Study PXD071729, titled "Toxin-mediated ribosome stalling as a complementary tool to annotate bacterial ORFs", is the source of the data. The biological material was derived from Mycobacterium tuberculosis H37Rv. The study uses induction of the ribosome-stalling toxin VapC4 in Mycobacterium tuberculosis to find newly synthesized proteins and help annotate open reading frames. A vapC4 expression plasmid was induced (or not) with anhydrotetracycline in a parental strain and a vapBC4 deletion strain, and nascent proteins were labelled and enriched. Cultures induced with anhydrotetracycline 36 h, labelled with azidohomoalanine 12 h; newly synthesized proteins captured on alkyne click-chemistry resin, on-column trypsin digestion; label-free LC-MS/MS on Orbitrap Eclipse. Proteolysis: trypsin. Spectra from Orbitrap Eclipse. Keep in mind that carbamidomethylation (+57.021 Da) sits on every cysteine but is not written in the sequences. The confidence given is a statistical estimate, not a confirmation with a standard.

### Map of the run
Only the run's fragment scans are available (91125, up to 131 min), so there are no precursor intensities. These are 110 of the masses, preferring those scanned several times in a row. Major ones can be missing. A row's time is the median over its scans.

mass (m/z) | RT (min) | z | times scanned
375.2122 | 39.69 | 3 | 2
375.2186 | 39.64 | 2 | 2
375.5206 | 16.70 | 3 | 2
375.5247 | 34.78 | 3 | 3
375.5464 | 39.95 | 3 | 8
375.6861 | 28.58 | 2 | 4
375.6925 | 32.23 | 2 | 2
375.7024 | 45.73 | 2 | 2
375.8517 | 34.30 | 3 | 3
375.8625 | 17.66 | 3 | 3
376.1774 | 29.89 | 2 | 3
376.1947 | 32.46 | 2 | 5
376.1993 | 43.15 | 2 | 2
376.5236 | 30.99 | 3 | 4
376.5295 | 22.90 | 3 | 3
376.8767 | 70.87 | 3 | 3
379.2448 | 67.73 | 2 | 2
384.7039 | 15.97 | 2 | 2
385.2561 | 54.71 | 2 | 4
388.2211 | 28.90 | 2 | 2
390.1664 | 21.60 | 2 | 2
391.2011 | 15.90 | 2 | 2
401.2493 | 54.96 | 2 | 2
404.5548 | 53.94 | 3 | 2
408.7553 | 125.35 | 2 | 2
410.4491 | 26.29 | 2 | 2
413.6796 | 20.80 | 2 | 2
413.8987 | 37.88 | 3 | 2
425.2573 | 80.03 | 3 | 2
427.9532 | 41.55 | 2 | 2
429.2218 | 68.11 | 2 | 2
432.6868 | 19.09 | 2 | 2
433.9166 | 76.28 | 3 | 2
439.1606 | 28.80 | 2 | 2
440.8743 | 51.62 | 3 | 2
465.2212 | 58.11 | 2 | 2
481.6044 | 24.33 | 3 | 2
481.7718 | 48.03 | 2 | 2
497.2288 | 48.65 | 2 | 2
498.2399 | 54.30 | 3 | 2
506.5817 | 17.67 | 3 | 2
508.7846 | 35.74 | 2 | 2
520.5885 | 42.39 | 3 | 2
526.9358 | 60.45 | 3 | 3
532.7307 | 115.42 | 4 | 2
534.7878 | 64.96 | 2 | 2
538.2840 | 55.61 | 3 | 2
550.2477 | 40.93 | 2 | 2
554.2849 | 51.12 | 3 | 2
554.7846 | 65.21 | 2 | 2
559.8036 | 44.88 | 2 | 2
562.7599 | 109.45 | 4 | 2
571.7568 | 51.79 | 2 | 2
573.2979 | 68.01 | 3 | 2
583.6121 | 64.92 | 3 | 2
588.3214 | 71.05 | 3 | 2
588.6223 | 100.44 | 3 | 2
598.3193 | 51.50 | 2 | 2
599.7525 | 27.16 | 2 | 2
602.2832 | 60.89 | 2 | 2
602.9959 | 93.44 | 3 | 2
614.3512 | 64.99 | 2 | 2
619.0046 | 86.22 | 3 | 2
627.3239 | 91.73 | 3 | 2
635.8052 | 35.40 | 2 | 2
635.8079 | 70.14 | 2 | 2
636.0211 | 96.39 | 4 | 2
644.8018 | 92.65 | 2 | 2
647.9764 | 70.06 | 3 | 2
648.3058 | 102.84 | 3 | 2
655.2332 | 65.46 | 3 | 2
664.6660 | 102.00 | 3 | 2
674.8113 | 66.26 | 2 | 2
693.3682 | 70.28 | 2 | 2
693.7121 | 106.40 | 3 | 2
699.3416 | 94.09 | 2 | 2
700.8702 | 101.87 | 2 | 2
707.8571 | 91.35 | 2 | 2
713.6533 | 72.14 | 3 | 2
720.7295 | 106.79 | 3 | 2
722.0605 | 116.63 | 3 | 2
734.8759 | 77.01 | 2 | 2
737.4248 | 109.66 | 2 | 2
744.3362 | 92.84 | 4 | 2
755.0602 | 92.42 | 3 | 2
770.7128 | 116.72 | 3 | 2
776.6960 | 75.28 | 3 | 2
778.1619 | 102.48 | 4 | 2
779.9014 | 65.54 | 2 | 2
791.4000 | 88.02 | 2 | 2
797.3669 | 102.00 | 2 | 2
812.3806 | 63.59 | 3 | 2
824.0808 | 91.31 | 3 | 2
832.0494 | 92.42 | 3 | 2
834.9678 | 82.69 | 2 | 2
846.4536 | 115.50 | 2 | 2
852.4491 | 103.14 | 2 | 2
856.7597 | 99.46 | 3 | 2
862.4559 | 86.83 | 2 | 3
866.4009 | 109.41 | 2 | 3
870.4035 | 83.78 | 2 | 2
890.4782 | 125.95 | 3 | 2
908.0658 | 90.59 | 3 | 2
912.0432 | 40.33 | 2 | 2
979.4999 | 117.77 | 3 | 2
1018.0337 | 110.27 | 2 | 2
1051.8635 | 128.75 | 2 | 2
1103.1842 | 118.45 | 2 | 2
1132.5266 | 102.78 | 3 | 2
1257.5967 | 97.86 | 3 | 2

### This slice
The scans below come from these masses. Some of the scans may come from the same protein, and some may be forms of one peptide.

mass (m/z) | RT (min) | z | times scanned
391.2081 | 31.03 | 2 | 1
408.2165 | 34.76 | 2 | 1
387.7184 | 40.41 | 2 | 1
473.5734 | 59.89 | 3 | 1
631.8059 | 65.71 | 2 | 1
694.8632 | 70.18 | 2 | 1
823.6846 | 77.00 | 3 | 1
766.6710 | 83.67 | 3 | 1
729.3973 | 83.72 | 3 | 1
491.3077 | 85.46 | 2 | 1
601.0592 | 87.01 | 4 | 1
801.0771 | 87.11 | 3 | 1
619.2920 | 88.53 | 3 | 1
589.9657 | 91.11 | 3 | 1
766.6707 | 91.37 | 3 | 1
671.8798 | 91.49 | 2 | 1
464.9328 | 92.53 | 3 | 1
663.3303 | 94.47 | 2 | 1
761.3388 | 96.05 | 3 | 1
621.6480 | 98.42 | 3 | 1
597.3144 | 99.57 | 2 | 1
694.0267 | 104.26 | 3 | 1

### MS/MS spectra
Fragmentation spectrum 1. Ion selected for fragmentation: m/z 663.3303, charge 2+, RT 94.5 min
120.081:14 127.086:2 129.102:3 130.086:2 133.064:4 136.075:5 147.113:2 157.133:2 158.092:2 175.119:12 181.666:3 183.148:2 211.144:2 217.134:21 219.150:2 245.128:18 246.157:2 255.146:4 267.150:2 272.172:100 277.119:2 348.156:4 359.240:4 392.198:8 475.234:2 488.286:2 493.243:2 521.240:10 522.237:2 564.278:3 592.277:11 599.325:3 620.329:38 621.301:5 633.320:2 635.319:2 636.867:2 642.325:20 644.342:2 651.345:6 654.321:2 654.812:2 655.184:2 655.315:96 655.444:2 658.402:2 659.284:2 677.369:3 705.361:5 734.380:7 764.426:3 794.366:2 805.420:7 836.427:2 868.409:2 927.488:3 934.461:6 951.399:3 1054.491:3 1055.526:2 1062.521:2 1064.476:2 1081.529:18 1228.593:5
Plausible peptides: {"PFFEALYADPR": 0.99}
From: Tetracenpmycin polyketide synthesis 8-o-methyltransferase (tcmO, A0A654ZTH5)
Ions assigned: Imm-F = 120.08; Imm-Y = 136.08; y1-17 = 158.09; y1 = 175.12; a2 = 217.13; b2 = 245.13; y2-17 = 255.15; y2 = 272.17; internal-FE = 277.12; internal-FEA = 348.16; b3 = 392.20; a4 = 493.24; b4 = 521.24; a5 = 564.28; b5 = 592.28; y5 = 621.30; prec-18^2+ = 654.32; prec-17^2+ = 654.81; a6 = 677.37; b6 = 705.36; y6 = 734.38; y7 = 805.42; y8 = 934.46; b9 = 1054.49; y9 = 1081.53; y10 = 1228.59

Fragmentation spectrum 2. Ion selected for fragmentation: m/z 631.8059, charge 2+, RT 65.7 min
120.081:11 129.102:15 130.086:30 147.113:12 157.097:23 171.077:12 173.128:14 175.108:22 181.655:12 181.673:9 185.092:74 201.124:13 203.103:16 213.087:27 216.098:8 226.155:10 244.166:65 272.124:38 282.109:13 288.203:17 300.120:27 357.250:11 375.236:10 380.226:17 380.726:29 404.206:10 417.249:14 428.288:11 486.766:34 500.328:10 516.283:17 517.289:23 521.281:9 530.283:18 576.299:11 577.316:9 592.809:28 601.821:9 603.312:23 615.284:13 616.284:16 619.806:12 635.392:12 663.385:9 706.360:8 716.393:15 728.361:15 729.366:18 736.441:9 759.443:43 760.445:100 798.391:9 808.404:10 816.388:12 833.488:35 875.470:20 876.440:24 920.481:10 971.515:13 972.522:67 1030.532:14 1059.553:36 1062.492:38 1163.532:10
Plausible peptides: {"VTGECLAEDLR": 0.90}
From: OXPP cycle protein OpcA (opcA, O06813)
Ions assigned: a2 = 173.13; b2 = 201.12; y2 = 288.20; y5 = 603.31; y6 = 716.39; y9 = 1062.49; y10 = 1163.53
Probably mixed in: TTSPDPYAALPK (2+), giving y1 = 147.11; b2 = 203.10; y2 = 244.17; y3 = 357.25; y4 = 428.29; y7 = 759.44; y9 = 971.52

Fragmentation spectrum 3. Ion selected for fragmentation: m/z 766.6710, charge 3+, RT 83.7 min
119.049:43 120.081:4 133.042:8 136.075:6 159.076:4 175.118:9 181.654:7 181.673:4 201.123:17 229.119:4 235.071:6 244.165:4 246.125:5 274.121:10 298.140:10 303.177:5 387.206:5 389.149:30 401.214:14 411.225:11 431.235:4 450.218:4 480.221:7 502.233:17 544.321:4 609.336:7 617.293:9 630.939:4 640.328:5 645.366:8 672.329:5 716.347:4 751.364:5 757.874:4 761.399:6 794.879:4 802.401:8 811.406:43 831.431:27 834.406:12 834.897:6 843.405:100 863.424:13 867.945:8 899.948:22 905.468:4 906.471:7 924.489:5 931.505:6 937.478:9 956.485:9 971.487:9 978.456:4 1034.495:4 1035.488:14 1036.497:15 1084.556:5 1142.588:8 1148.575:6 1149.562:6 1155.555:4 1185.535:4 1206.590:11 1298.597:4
Plausible peptides: {"DAGMEVCCGGILGM[Oxidation]GETLQQR": 0.90}
From: Biotin synthase (bioB, P9WPQ7)
Ions assigned: Imm-C(cam) = 133.04; a2 = 159.08; y1 = 175.12; y2 = 303.18; y3 = 431.24; y4 = 544.32; y5 = 645.37; y7 = 831.43; y9-64 = 971.49; y8 = 978.46; y9 = 1035.49; y9 isotope = 1036.50; y10 = 1148.58
Probably mixed in: DICLIPSSAHGTNAASAALAGM[Oxidation]R (3+), giving b2 = 229.12; b3 = 389.15; b4 = 502.23; y12 = 1149.56; y13 = 1206.59

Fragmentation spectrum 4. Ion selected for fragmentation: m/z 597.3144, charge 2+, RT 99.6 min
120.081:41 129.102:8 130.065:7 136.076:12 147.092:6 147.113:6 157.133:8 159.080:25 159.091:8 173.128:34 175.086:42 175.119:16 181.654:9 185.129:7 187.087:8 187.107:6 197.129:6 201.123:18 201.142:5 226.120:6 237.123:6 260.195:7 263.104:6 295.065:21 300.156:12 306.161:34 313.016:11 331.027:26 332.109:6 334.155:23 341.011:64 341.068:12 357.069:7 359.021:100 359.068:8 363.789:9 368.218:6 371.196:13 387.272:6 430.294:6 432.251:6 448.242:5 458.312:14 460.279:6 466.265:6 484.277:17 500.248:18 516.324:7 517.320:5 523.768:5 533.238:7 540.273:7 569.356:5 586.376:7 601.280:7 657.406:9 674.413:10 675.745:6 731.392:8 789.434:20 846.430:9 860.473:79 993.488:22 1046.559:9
Plausible peptides: {"FWADLTEALK": 0.99}
From: Tetracenpmycin polyketide synthesis 8-o-methyltransferase (tcmO, A0A654ZTH5)
Ions assigned: Imm-F = 120.08; y1-18 = 129.10; y1 = 147.11; Imm-W = 159.09; y2 = 260.20; internal-ADL = 300.16; a2 = 306.16; b2 = 334.16; y4 = 460.28; y6 = 674.41; y7 = 789.43; y8 = 860.47; y9 = 1046.56

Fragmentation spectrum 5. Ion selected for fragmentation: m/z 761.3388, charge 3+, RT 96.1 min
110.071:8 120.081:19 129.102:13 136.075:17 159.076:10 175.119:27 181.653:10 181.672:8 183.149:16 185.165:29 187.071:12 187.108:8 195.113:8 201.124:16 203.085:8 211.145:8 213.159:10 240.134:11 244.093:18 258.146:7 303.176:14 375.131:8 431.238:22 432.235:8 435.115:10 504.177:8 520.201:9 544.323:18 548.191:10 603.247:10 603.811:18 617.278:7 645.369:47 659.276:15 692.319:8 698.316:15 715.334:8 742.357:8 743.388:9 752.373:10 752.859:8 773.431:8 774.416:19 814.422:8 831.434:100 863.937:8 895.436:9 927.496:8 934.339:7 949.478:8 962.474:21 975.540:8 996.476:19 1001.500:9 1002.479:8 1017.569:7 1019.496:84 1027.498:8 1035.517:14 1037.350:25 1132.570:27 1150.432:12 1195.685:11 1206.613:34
Relative to scan 3, the neutral mass is about 16.00 Da lighter. Shared peaks include that scan's y1, y2, y3, y4, y5 and y7. Shifted by that mass: scan 3's y8 to 962.47, y9 to 1019.50, y10 to 1132.57.
Plausible peptides: {"DAGMEVCCGGILGMGETLQQR": 0.99}
From: Biotin synthase (bioB, P9WPQ7)
Ions assigned: a2 = 159.08; y1 = 175.12; b2 = 187.07; b3 = 244.09; y2 = 303.18; b4 = 375.13; y3 = 431.24; internal-CCGG = 435.12; b5 = 504.18; y4 = 544.32; b6 = 603.25; y5 = 645.37; y6 = 774.42; y7 = 831.43; y8 = 962.47; y9-17 = 1002.48; y9 = 1019.50; b10 = 1037.35; y10 = 1132.57; b11 = 1150.43

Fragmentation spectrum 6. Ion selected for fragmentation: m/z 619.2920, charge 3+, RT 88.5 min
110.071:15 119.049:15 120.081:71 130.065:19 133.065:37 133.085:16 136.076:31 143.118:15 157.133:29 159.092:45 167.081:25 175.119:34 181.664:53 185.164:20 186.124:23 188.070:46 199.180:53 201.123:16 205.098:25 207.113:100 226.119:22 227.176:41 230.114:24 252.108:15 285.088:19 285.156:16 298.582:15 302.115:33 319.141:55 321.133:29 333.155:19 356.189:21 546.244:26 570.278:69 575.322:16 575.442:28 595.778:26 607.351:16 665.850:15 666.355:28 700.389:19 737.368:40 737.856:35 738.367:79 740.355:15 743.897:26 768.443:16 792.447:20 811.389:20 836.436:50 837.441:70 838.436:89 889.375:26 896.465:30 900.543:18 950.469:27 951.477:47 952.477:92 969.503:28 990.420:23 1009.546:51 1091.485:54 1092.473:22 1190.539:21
Plausible peptides: {"SFFANVVTTHTW[Dioxidation]EER": 0.80}
From: Biotin synthase (bioB, P9WPQ7), if the peptide is right
Ions assigned: Imm-H = 110.07; Imm-F = 120.08; Imm-W = 159.09; y1 = 175.12; a2 = 207.11; internal-ANV = 285.16; internal-FAN = 333.16; y8^2+ = 546.24; y9^2+ = 595.78; y12^2+ = 737.86; y13^2+ = 811.39; y6 = 889.38; b9-17 = 950.47; y7 = 990.42; y8 = 1091.49; y9 = 1190.54

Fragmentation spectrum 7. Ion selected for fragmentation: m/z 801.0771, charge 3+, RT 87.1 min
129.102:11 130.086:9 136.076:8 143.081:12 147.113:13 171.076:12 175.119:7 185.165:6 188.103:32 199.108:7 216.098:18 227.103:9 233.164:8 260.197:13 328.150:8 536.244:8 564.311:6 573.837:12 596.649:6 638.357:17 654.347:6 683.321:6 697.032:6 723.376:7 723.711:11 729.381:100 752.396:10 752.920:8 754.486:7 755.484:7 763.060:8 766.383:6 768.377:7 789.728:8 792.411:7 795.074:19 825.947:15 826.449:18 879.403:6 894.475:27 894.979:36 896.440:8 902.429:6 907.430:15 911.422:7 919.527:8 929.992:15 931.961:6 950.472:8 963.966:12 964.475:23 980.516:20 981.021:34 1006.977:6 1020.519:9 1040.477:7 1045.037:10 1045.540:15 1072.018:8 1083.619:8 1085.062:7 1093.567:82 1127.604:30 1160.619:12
Plausible peptides: {"NTPETAHFLDEARPTYAGGLLK": 0.99}
From: Tetracenpmycin polyketide synthesis 8-o-methyltransferase (tcmO, A0A654ZTH5)
Ions assigned: y1-18 = 129.10; y1-17 = 130.09; Imm-Y = 136.08; y1 = 147.11; a2 = 188.10; b2 = 216.10; y2 = 260.20; internal-TPE = 328.15; internal-PETAH = 536.24; y11^2+ = 573.84; y12^2+ = 638.36; y19^3+ = 697.03; y20^3+ = 729.38; y21^3+ = 763.06; prec-18^3+ = 795.07; y15^2+ = 825.95; y15^2+ isotope = 826.45; y16^2+ = 894.48; y16^2+ isotope = 894.98; y9 = 919.53; y17^2+ = 929.99; y18^2+ = 980.52; y18^2+ isotope = 981.02; y19^2+ = 1045.04; y19^2+ isotope = 1045.54; y20-17^2+ = 1085.06; y20^2+ = 1093.57

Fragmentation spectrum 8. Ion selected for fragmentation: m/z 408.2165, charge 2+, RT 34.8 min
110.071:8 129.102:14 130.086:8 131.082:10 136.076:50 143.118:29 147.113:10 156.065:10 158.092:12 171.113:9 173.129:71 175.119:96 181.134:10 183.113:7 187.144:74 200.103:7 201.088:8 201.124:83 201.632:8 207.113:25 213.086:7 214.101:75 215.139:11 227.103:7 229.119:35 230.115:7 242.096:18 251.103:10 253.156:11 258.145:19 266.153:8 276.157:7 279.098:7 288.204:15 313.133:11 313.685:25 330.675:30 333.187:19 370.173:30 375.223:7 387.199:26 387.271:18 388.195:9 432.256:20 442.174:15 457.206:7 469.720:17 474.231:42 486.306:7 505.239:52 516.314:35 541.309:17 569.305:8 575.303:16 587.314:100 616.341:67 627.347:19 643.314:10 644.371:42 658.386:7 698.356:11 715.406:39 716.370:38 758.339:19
Plausible peptides: {"VELSPDR": 0.99}
From: Tetracenpmycin polyketide synthesis 8-o-methyltransferase (tcmO, A0A654ZTH5)
Ions assigned: y1-17 = 158.09; y1 = 175.12; a2 = 201.12; b2 = 229.12; y3-17 = 370.17; y3 = 387.20; y4-17 = 457.21; y4 = 474.23; y5-18 = 569.31; y5 = 587.31

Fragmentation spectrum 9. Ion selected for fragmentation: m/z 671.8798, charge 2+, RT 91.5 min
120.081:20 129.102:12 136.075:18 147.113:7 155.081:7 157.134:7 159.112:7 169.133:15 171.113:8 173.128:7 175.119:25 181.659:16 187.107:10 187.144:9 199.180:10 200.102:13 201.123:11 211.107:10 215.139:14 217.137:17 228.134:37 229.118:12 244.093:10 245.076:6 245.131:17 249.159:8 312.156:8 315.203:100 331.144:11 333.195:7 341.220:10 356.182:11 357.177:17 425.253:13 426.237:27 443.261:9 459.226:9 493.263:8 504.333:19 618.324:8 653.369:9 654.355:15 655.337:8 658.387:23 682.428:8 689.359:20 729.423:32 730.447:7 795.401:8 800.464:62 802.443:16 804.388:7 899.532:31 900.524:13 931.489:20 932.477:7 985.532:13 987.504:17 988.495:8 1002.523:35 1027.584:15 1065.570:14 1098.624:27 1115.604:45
Plausible peptides: {"LMAQVAAGIEAIR": 0.99}
From: Biotin synthase (bioB, P9WPQ7)
Ions assigned: y1 = 175.12; internal-AAG = 200.10; a2 = 217.14; b2 = 245.13; internal-MAQ = 331.14; y6 = 658.39; y7 = 729.42; y8 = 800.46; y9 = 899.53; y10 = 1027.58; y11 = 1098.62
Probably mixed in: VQLAELASELNR (2+), giving b2 = 228.13; b3 = 341.22; y6 = 689.36; y7 = 802.44; y8 = 931.49; y9 = 1002.52; y10 = 1115.60

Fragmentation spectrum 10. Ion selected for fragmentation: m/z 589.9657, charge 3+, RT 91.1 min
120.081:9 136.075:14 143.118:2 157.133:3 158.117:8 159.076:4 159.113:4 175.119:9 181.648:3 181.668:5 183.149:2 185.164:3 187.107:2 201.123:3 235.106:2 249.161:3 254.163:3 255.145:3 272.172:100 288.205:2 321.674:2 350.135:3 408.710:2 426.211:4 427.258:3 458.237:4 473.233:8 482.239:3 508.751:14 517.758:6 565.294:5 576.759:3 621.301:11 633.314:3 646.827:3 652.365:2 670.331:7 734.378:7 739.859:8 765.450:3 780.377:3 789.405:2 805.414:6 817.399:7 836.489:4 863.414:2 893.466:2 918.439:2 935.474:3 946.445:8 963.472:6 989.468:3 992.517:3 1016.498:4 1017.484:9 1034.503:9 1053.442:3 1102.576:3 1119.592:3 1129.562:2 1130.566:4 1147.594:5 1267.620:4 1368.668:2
Relative to scan 1, the neutral mass is about 442.23 Da heavier. The peaks in common include scan 1's y1, y2, y5, y6 and y7. Moved by the same mass: scan 1's b4 to 963.47 (b8 here), b5 to 1034.50 (b9 here), b6 to 1147.59 (b10 here).
Plausible peptides: {"QTGRPFFEALYADPR": 0.90}
From: Tetracenpmycin polyketide synthesis 8-o-methyltransferase (tcmO, A0A654ZTH5)
Ions assigned: Imm-F = 120.08; Imm-Y = 136.08; internal-TG = 159.08; y1 = 175.12; internal-YA = 235.11; y2-18 = 254.16; y2-17 = 255.15; y2 = 272.17; internal-YAD = 350.14; b7-18^2+ = 408.71; b4-17 = 426.21; y4 = 458.24; b8-18^2+ = 473.23; b8^2+ = 482.24; b9-18^2+ = 508.75; b9^2+ = 517.76; b10-18^2+ = 565.29; y5 = 621.30; b11-18^2+ = 646.83; b6-17 = 670.33; y6 = 734.38; b13-18^2+ = 739.86; y7 = 805.41; b7-17 = 817.40; a8 = 935.47; b8-17 = 946.45; b8 = 963.47; b9-18 = 1016.50; b9-17 = 1017.48; b9 = 1034.50; a10 = 1119.59; b10-17 = 1130.57; b10 = 1147.59

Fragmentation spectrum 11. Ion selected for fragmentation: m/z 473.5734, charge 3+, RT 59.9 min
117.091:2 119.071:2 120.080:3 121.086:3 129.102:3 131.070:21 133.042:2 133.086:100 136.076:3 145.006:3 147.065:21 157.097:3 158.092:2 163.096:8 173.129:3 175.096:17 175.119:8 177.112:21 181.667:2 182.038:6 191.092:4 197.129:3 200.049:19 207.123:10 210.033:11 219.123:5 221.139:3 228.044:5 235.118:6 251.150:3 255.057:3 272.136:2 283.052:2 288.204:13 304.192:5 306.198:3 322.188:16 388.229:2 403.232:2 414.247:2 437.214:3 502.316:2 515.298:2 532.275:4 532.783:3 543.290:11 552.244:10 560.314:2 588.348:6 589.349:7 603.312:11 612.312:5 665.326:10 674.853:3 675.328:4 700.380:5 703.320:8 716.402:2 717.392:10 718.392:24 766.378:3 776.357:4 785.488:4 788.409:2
Against scan 2, the neutral mass is about 156.10 Da heavier. The peaks in common include scan 2's y2, y5 and y6.
Plausible peptides: {"RVTGECLAEDLR": 0.90}
From: OXPP cycle protein OpcA (opcA, O06813)
Ions assigned: b2-17^2+ = 120.08; Imm-C(cam) = 133.04; y1-17 = 158.09; y1 = 175.12; y2 = 288.20; y3 = 403.23; b4 = 414.25; a5 = 515.30; y4 = 532.28; b5 = 543.29; y5 = 603.31; a6 = 675.33; b6 = 703.32; y6 = 716.40

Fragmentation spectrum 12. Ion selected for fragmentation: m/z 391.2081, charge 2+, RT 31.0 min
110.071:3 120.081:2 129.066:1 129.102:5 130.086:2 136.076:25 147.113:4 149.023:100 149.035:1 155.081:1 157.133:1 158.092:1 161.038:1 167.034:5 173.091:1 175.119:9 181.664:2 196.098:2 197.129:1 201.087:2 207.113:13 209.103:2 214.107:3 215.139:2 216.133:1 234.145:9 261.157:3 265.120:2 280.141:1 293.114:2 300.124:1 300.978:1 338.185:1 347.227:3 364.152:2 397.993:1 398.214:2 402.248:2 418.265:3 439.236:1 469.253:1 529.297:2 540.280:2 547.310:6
Plausible peptides: {"AYEALSK": 0.99}
From: Tetracenpmycin polyketide synthesis 8-o-methyltransferase (tcmO, A0A654ZTH5)
Ions assigned: y1-18 = 129.10; y1-17 = 130.09; Imm-Y = 136.08; y1 = 147.11; a2 = 207.11; y2-18 = 216.13; y2 = 234.15; y3 = 347.23; b3 = 364.15; y4 = 418.27; y5-18 = 529.30; y5 = 547.31

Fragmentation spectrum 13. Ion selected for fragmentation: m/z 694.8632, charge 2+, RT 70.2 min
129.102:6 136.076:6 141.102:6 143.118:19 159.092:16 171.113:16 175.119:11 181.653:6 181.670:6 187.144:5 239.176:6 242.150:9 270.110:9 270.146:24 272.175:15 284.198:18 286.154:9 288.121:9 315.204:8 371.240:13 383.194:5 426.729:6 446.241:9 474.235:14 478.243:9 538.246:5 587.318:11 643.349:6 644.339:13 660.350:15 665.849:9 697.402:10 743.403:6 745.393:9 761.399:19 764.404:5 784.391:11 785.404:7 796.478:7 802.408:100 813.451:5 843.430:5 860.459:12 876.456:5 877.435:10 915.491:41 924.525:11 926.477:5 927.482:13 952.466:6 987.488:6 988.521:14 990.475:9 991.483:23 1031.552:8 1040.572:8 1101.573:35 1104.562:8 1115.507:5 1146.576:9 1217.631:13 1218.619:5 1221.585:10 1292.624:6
Plausible peptides: {"TSVWIGTGSEPVR": 0.99}
From: Methionyl-tRNA formyltransferase (fmt, P9WND3)
Ions assigned: Imm-W = 159.09; y1 = 175.12; b3-18 = 270.15; y3 = 371.24; a4 = 446.24; b4 = 474.24; b5 = 587.32; b6 = 644.34; b7 = 745.39; b8-18 = 784.39; b8 = 802.41; y9 = 915.49; y10 = 1101.57

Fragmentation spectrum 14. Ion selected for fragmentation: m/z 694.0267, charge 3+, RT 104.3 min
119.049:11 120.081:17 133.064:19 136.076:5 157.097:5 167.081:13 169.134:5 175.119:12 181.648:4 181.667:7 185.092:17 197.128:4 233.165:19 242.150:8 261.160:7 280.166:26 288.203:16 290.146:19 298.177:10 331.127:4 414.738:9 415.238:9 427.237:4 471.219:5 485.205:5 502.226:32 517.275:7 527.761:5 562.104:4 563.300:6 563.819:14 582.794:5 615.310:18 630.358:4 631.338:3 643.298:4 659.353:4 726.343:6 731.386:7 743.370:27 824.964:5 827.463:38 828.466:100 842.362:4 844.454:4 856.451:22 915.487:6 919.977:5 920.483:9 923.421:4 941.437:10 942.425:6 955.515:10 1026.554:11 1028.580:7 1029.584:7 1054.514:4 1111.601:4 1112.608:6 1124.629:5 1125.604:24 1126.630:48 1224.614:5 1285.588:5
Plausible peptides: {"GEGLNQDQVLAVLQLPDDR": 0.99}
From: Biotin synthase (bioB, P9WPQ7)
Ions assigned: y1 = 175.12; y2 = 290.15; b5 = 471.22; y4-17 = 485.21; y4 = 502.23; y5 = 615.31; y6-17 = 726.34; y6 = 743.37; b8 = 842.36; y7 = 856.45; b9-18 = 923.42; b9 = 941.44; y8 = 955.52; y9 = 1026.55; b10 = 1054.51; b12 = 1224.61

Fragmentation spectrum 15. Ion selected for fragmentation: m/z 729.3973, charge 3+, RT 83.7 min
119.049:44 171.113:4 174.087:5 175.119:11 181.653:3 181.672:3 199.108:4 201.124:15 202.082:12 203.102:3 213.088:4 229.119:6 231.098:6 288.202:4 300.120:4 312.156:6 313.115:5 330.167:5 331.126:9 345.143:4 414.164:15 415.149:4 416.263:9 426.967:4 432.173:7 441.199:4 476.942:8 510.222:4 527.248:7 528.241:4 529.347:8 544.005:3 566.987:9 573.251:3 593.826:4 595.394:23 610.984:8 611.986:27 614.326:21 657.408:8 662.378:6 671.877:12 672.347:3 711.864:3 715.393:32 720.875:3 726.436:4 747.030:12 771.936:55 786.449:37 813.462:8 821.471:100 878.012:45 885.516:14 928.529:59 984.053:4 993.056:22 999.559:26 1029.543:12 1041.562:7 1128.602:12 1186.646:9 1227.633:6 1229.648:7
Plausible peptides: {"NSETIVLSRPQEGITATLTR": 0.99}
From: OXPP cycle protein OpcA (opcA, O06813)
Ions assigned: internal-GI = 171.11; a2 = 174.09; y1 = 175.12; internal-LS = 201.12; b2 = 202.08; internal-ET-28 = 203.10; internal-ET-18 = 213.09; internal-ET = 231.10; b3-18 = 313.12; b3 = 331.13; b4-18 = 414.16; b4-17 = 415.15; b4 = 432.17; b5-18 = 527.25; y11^2+ = 593.83; y6 = 662.38; y12^2+ = 671.88; y13^2+ = 715.39; y14^2+ = 771.94; y15^2+ = 821.47; y16^2+ = 878.01; y17^2+ = 928.53; y18-18^2+ = 984.05; y18^2+ = 993.06; y11 = 1186.65
Probably mixed in: DLTENVEQLQIR (2+), giving b2 = 229.12; y2 = 288.20; b3 = 330.17; y3 = 416.26; y4 = 529.35; b5 = 573.25; y5 = 657.41; y6 = 786.45; y7 = 885.52; y8 = 999.56; y9 = 1128.60; y10 = 1229.65

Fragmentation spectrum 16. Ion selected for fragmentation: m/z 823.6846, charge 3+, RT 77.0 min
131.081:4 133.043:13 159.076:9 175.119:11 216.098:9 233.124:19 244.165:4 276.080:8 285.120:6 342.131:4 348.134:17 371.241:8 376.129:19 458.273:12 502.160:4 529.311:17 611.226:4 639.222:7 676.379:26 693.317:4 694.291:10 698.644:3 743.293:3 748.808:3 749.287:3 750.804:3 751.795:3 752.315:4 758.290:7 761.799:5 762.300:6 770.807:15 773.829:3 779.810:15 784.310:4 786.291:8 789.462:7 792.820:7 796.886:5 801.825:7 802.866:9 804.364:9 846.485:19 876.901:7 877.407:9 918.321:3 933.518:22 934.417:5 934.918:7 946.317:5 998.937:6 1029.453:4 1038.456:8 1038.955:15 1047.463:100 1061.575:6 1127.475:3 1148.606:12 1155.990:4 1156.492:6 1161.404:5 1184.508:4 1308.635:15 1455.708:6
Plausible peptides: {"TGGCPEDCHFCSQSGLFASPVR": 0.99}
From: Biotin synthase (bioB, P9WPQ7)
Ions assigned: a2 = 131.08; Imm-C(cam) = 133.04; b2 = 159.08; y1 = 175.12; b3 = 216.10; internal-PED = 342.13; a4 = 348.13; y3 = 371.24; b4 = 376.13; y4 = 458.27; internal-CPED = 502.16; y5 = 529.31; internal-PEDCH = 639.22; y6 = 676.38; internal-PEDCHF = 786.29; y7 = 789.46; y14^2+ = 796.89; y8 = 846.49; y15^2+ = 876.90; y15^2+ isotope = 877.41; y9 = 933.52; y16^2+ = 934.42; y16^2+ isotope = 934.92; y17^2+ = 998.94; y18-18^2+ = 1038.46; y18-17^2+ = 1038.96; y18^2+ = 1047.46; y10 = 1061.58; y19^2+ = 1127.48; y11 = 1148.61; y20^2+ = 1155.99; y20^2+ isotope = 1156.49; b10 = 1161.40; y21^2+ = 1184.51; y12 = 1308.64; y13 = 1455.71

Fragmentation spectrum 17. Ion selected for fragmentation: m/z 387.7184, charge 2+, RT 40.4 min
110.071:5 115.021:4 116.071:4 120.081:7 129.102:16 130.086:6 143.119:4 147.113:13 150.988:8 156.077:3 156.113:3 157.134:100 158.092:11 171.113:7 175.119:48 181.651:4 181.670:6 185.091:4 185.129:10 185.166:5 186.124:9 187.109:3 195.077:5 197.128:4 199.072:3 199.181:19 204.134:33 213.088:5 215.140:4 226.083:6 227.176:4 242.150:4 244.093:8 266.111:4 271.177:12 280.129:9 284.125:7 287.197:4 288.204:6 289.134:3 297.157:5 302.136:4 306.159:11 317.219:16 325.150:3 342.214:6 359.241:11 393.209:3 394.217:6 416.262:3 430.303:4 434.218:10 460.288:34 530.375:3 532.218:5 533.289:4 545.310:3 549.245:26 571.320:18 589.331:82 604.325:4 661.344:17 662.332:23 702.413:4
Plausible peptides: {"IGAVAMGR": 0.95}
From: OXPP cycle protein OpcA (opcA, O06813)
Ions assigned: a2 = 143.12; y1-17 = 158.09; b2 = 171.11; y1 = 175.12; b3 = 242.15; y4 = 434.22; y5 = 533.29; y6 = 604.33; y7 = 661.34

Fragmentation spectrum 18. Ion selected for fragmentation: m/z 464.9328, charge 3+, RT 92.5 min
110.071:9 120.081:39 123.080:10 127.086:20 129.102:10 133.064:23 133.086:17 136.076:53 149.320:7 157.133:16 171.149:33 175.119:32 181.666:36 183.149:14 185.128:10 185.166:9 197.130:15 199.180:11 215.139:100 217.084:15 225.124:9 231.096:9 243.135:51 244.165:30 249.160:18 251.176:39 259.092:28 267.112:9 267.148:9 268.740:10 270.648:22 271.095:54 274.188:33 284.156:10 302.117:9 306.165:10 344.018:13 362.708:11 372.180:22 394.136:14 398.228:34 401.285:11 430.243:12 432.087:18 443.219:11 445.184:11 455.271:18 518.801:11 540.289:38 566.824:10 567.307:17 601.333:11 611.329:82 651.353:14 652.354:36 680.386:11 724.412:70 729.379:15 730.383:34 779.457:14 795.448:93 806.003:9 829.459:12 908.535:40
Plausible peptides: {"LEELLALAHEVR": 0.99}
From: Biotin synthase (bioB, P9WPQ7)
Ions assigned: Imm-H = 110.07; internal-LA-28 = 157.13; y1 = 175.12; internal-LA = 185.13; a2 = 215.14; b2-18 = 225.12; internal-EE-28 = 231.10; b2 = 243.14; internal-EE = 259.09; internal-HE = 267.11; y4^2+ = 270.65; y2 = 274.19; y5^2+ = 306.17; y6^2+ = 362.71; b3 = 372.18; y7^2+ = 398.23; y4 = 540.29; y10-18^2+ = 566.82; y5 = 611.33; y6 = 724.41; y7 = 795.45; y8 = 908.54

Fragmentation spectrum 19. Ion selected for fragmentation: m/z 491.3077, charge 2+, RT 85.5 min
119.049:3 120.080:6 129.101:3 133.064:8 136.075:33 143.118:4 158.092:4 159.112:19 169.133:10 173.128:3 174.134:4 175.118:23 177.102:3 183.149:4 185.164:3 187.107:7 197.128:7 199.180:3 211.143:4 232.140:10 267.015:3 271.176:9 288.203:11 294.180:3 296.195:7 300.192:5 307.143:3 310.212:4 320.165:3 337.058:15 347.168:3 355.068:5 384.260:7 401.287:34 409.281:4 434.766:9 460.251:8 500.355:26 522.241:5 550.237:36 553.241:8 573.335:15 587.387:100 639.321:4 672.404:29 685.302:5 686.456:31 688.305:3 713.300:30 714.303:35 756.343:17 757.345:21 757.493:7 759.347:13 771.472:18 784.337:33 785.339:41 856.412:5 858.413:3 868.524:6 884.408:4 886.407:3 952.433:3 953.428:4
Plausible peptides: {"LPVVLLDGR": 0.99}
From: Uncharacterized protein Rv0508 (Rv0508, P9WKS9)
Ions assigned: y1-17 = 158.09; y1 = 175.12; a2 = 183.15; b2 = 211.14; y2 = 232.14; b3 = 310.21; y3 = 347.17; b4 = 409.28; y8^2+ = 434.77; y4 = 460.25; y5 = 573.34; y6 = 672.40; y7 = 771.47; y8 = 868.52

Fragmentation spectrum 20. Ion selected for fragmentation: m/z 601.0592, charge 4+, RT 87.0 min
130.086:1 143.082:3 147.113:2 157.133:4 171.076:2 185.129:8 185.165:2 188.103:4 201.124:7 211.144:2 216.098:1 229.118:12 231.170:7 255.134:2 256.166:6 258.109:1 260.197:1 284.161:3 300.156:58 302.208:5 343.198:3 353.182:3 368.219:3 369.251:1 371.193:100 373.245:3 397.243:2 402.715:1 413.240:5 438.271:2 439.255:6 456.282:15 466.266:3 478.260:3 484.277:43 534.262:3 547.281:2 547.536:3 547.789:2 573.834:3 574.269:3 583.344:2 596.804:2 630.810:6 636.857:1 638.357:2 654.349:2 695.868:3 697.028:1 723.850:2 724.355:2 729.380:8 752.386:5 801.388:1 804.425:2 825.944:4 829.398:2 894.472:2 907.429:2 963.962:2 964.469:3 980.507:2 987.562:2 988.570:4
The same neutral mass as scan 7, at another charge and at about the same time. The peaks in common include scan 7's y2, y11^2+, y12^2+, y15^2+, y16^2+, y18^2+, y19^3+ and y20^3+.
Plausible peptides: {"NTPETAHFLDEARPTYAGGLLK": 0.90}
From: Tetracenpmycin polyketide synthesis 8-o-methyltransferase (tcmO, A0A654ZTH5)
Ions assigned: y1-17 = 130.09; y1 = 147.11; a2 = 188.10; b2 = 216.10; y2 = 260.20; y11^2+ = 573.83; prec-17^4+ = 596.80; y12^2+ = 638.36; y13^2+ = 695.87; y19^3+ = 697.03; y20^3+ = 729.38; y15^2+ = 825.94; y16^2+ = 894.47; y18^2+ = 980.51

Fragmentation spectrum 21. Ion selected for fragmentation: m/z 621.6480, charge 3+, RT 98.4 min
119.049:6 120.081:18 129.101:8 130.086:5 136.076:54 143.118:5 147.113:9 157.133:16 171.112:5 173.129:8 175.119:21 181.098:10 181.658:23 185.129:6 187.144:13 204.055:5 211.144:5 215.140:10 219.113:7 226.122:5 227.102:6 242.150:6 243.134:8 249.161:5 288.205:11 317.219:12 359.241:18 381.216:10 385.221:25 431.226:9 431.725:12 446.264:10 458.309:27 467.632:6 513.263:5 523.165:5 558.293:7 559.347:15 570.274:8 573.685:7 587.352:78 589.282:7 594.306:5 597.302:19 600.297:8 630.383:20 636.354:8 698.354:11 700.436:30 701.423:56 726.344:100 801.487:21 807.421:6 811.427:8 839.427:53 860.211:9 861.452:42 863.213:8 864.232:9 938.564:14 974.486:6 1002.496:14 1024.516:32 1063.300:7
Plausible peptides: {"RLDPDEIYCAALEGIK": 0.99}
From: OXPP cycle protein OpcA (opcA, O06813)
Ions assigned: y1-18 = 129.10; y1-17 = 130.09; Imm-Y = 136.08; internal-GI-28 = 143.12; y1 = 147.11; internal-AL-28 = 157.13; internal-GI = 171.11; internal-AL = 185.13; internal-EI-28 = 215.14; internal-EI = 243.13; y3 = 317.22; b3 = 385.22; y8^2+ = 431.23; y4 = 446.26; y5 = 559.35; b5 = 597.30; y6 = 630.38; y7 = 701.42; b6 = 726.34; a7 = 811.43; b7 = 839.43; y8 = 861.45; b8 = 1002.50; y9 = 1024.52

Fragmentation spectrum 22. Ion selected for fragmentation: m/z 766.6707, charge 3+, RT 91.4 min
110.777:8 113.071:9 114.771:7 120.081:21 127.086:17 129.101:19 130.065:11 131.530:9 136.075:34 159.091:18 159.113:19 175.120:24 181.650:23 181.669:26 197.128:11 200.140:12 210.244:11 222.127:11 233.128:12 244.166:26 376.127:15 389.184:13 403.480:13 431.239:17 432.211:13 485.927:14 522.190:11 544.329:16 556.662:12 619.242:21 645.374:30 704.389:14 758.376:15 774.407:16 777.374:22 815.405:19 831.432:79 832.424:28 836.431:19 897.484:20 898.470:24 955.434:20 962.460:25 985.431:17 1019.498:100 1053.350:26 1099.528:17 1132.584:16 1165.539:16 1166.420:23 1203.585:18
The same precursor as scan 3, but 8 min later. A modification may sit on another residue here, which would move the fragments between the two sites. Shared peaks include that scan's y1, y3, y4, y5 and y7.
Plausible peptides: {"DAGM[Oxidation]EVCCGGILGMGETLQQR": 0.99}
From: Biotin synthase (bioB, P9WPQ7)
Ions assigned: y1 = 175.12; y3 = 431.24; y4 = 544.33; b6 = 619.24; y5 = 645.37; y6 = 774.41; y7 = 831.43; y8 = 962.46; y9 = 1019.50; b10 = 1053.35; y10 = 1132.58; b11 = 1166.42

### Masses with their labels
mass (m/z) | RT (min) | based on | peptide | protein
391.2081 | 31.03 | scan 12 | AYEALSK | tcmO
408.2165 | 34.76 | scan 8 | VELSPDR | tcmO
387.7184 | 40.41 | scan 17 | IGAVAMGR | opcA
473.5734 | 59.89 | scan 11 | RVTGECLAEDLR | opcA
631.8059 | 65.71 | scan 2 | VTGECLAEDLR | opcA
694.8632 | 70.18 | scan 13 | TSVWIGTGSEPVR | fmt
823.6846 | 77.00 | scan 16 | TGGCPEDCHFCSQSGLFASPVR | bioB
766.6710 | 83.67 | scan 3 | DAGMEVCCGGILGM[Oxidation]GETLQQR | bioB
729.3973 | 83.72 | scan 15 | NSETIVLSRPQEGITATLTR | opcA
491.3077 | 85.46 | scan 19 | LPVVLLDGR | Rv0508
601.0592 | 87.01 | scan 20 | NTPETAHFLDEARPTYAGGLLK | tcmO
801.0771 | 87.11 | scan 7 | NTPETAHFLDEARPTYAGGLLK | tcmO
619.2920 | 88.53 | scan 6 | SFFANVVTTHTW[Dioxidation]EER (uncertain) | bioB, if the peptide is right
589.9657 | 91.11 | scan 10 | QTGRPFFEALYADPR | tcmO
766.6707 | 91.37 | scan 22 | DAGM[Oxidation]EVCCGGILGMGETLQQR | bioB
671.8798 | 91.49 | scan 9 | LMAQVAAGIEAIR | bioB
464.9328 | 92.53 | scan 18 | LEELLALAHEVR | bioB
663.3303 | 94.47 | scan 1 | PFFEALYADPR | tcmO
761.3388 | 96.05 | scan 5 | DAGMEVCCGGILGMGETLQQR | bioB
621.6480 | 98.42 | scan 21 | RLDPDEIYCAALEGIK | opcA
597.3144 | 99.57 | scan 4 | FWADLTEALK | tcmO
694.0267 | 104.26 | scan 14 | GEGLNQDQVLAVLQLPDDR | bioB

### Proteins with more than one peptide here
- Scans 1, 4, 7, 8, 10, 12 and 20: 6 peptides of Tetracenpmycin polyketide synthesis 8-o-methyltransferase (tcmO, A0A654ZTH5). These scans cover residues 2-8, 81-102, 111-120, 130-144 and 263-269 of its 340 residues.
- Scans 2, 11, 15, 17 and 21: 5 peptides of OXPP cycle protein OpcA (opcA, O06813). These scans cover residues 24-31, 239-258 and 271-298 of its 303 residues.
- Scans 3, 5, 9, 14, 16, 18 and 22: 5 peptides of Biotin synthase (bioB, P9WPQ7). These scans cover residues 34-64, 82-103, 140-152 and 214-234 of its 349 residues. Scan 6 may belong here too.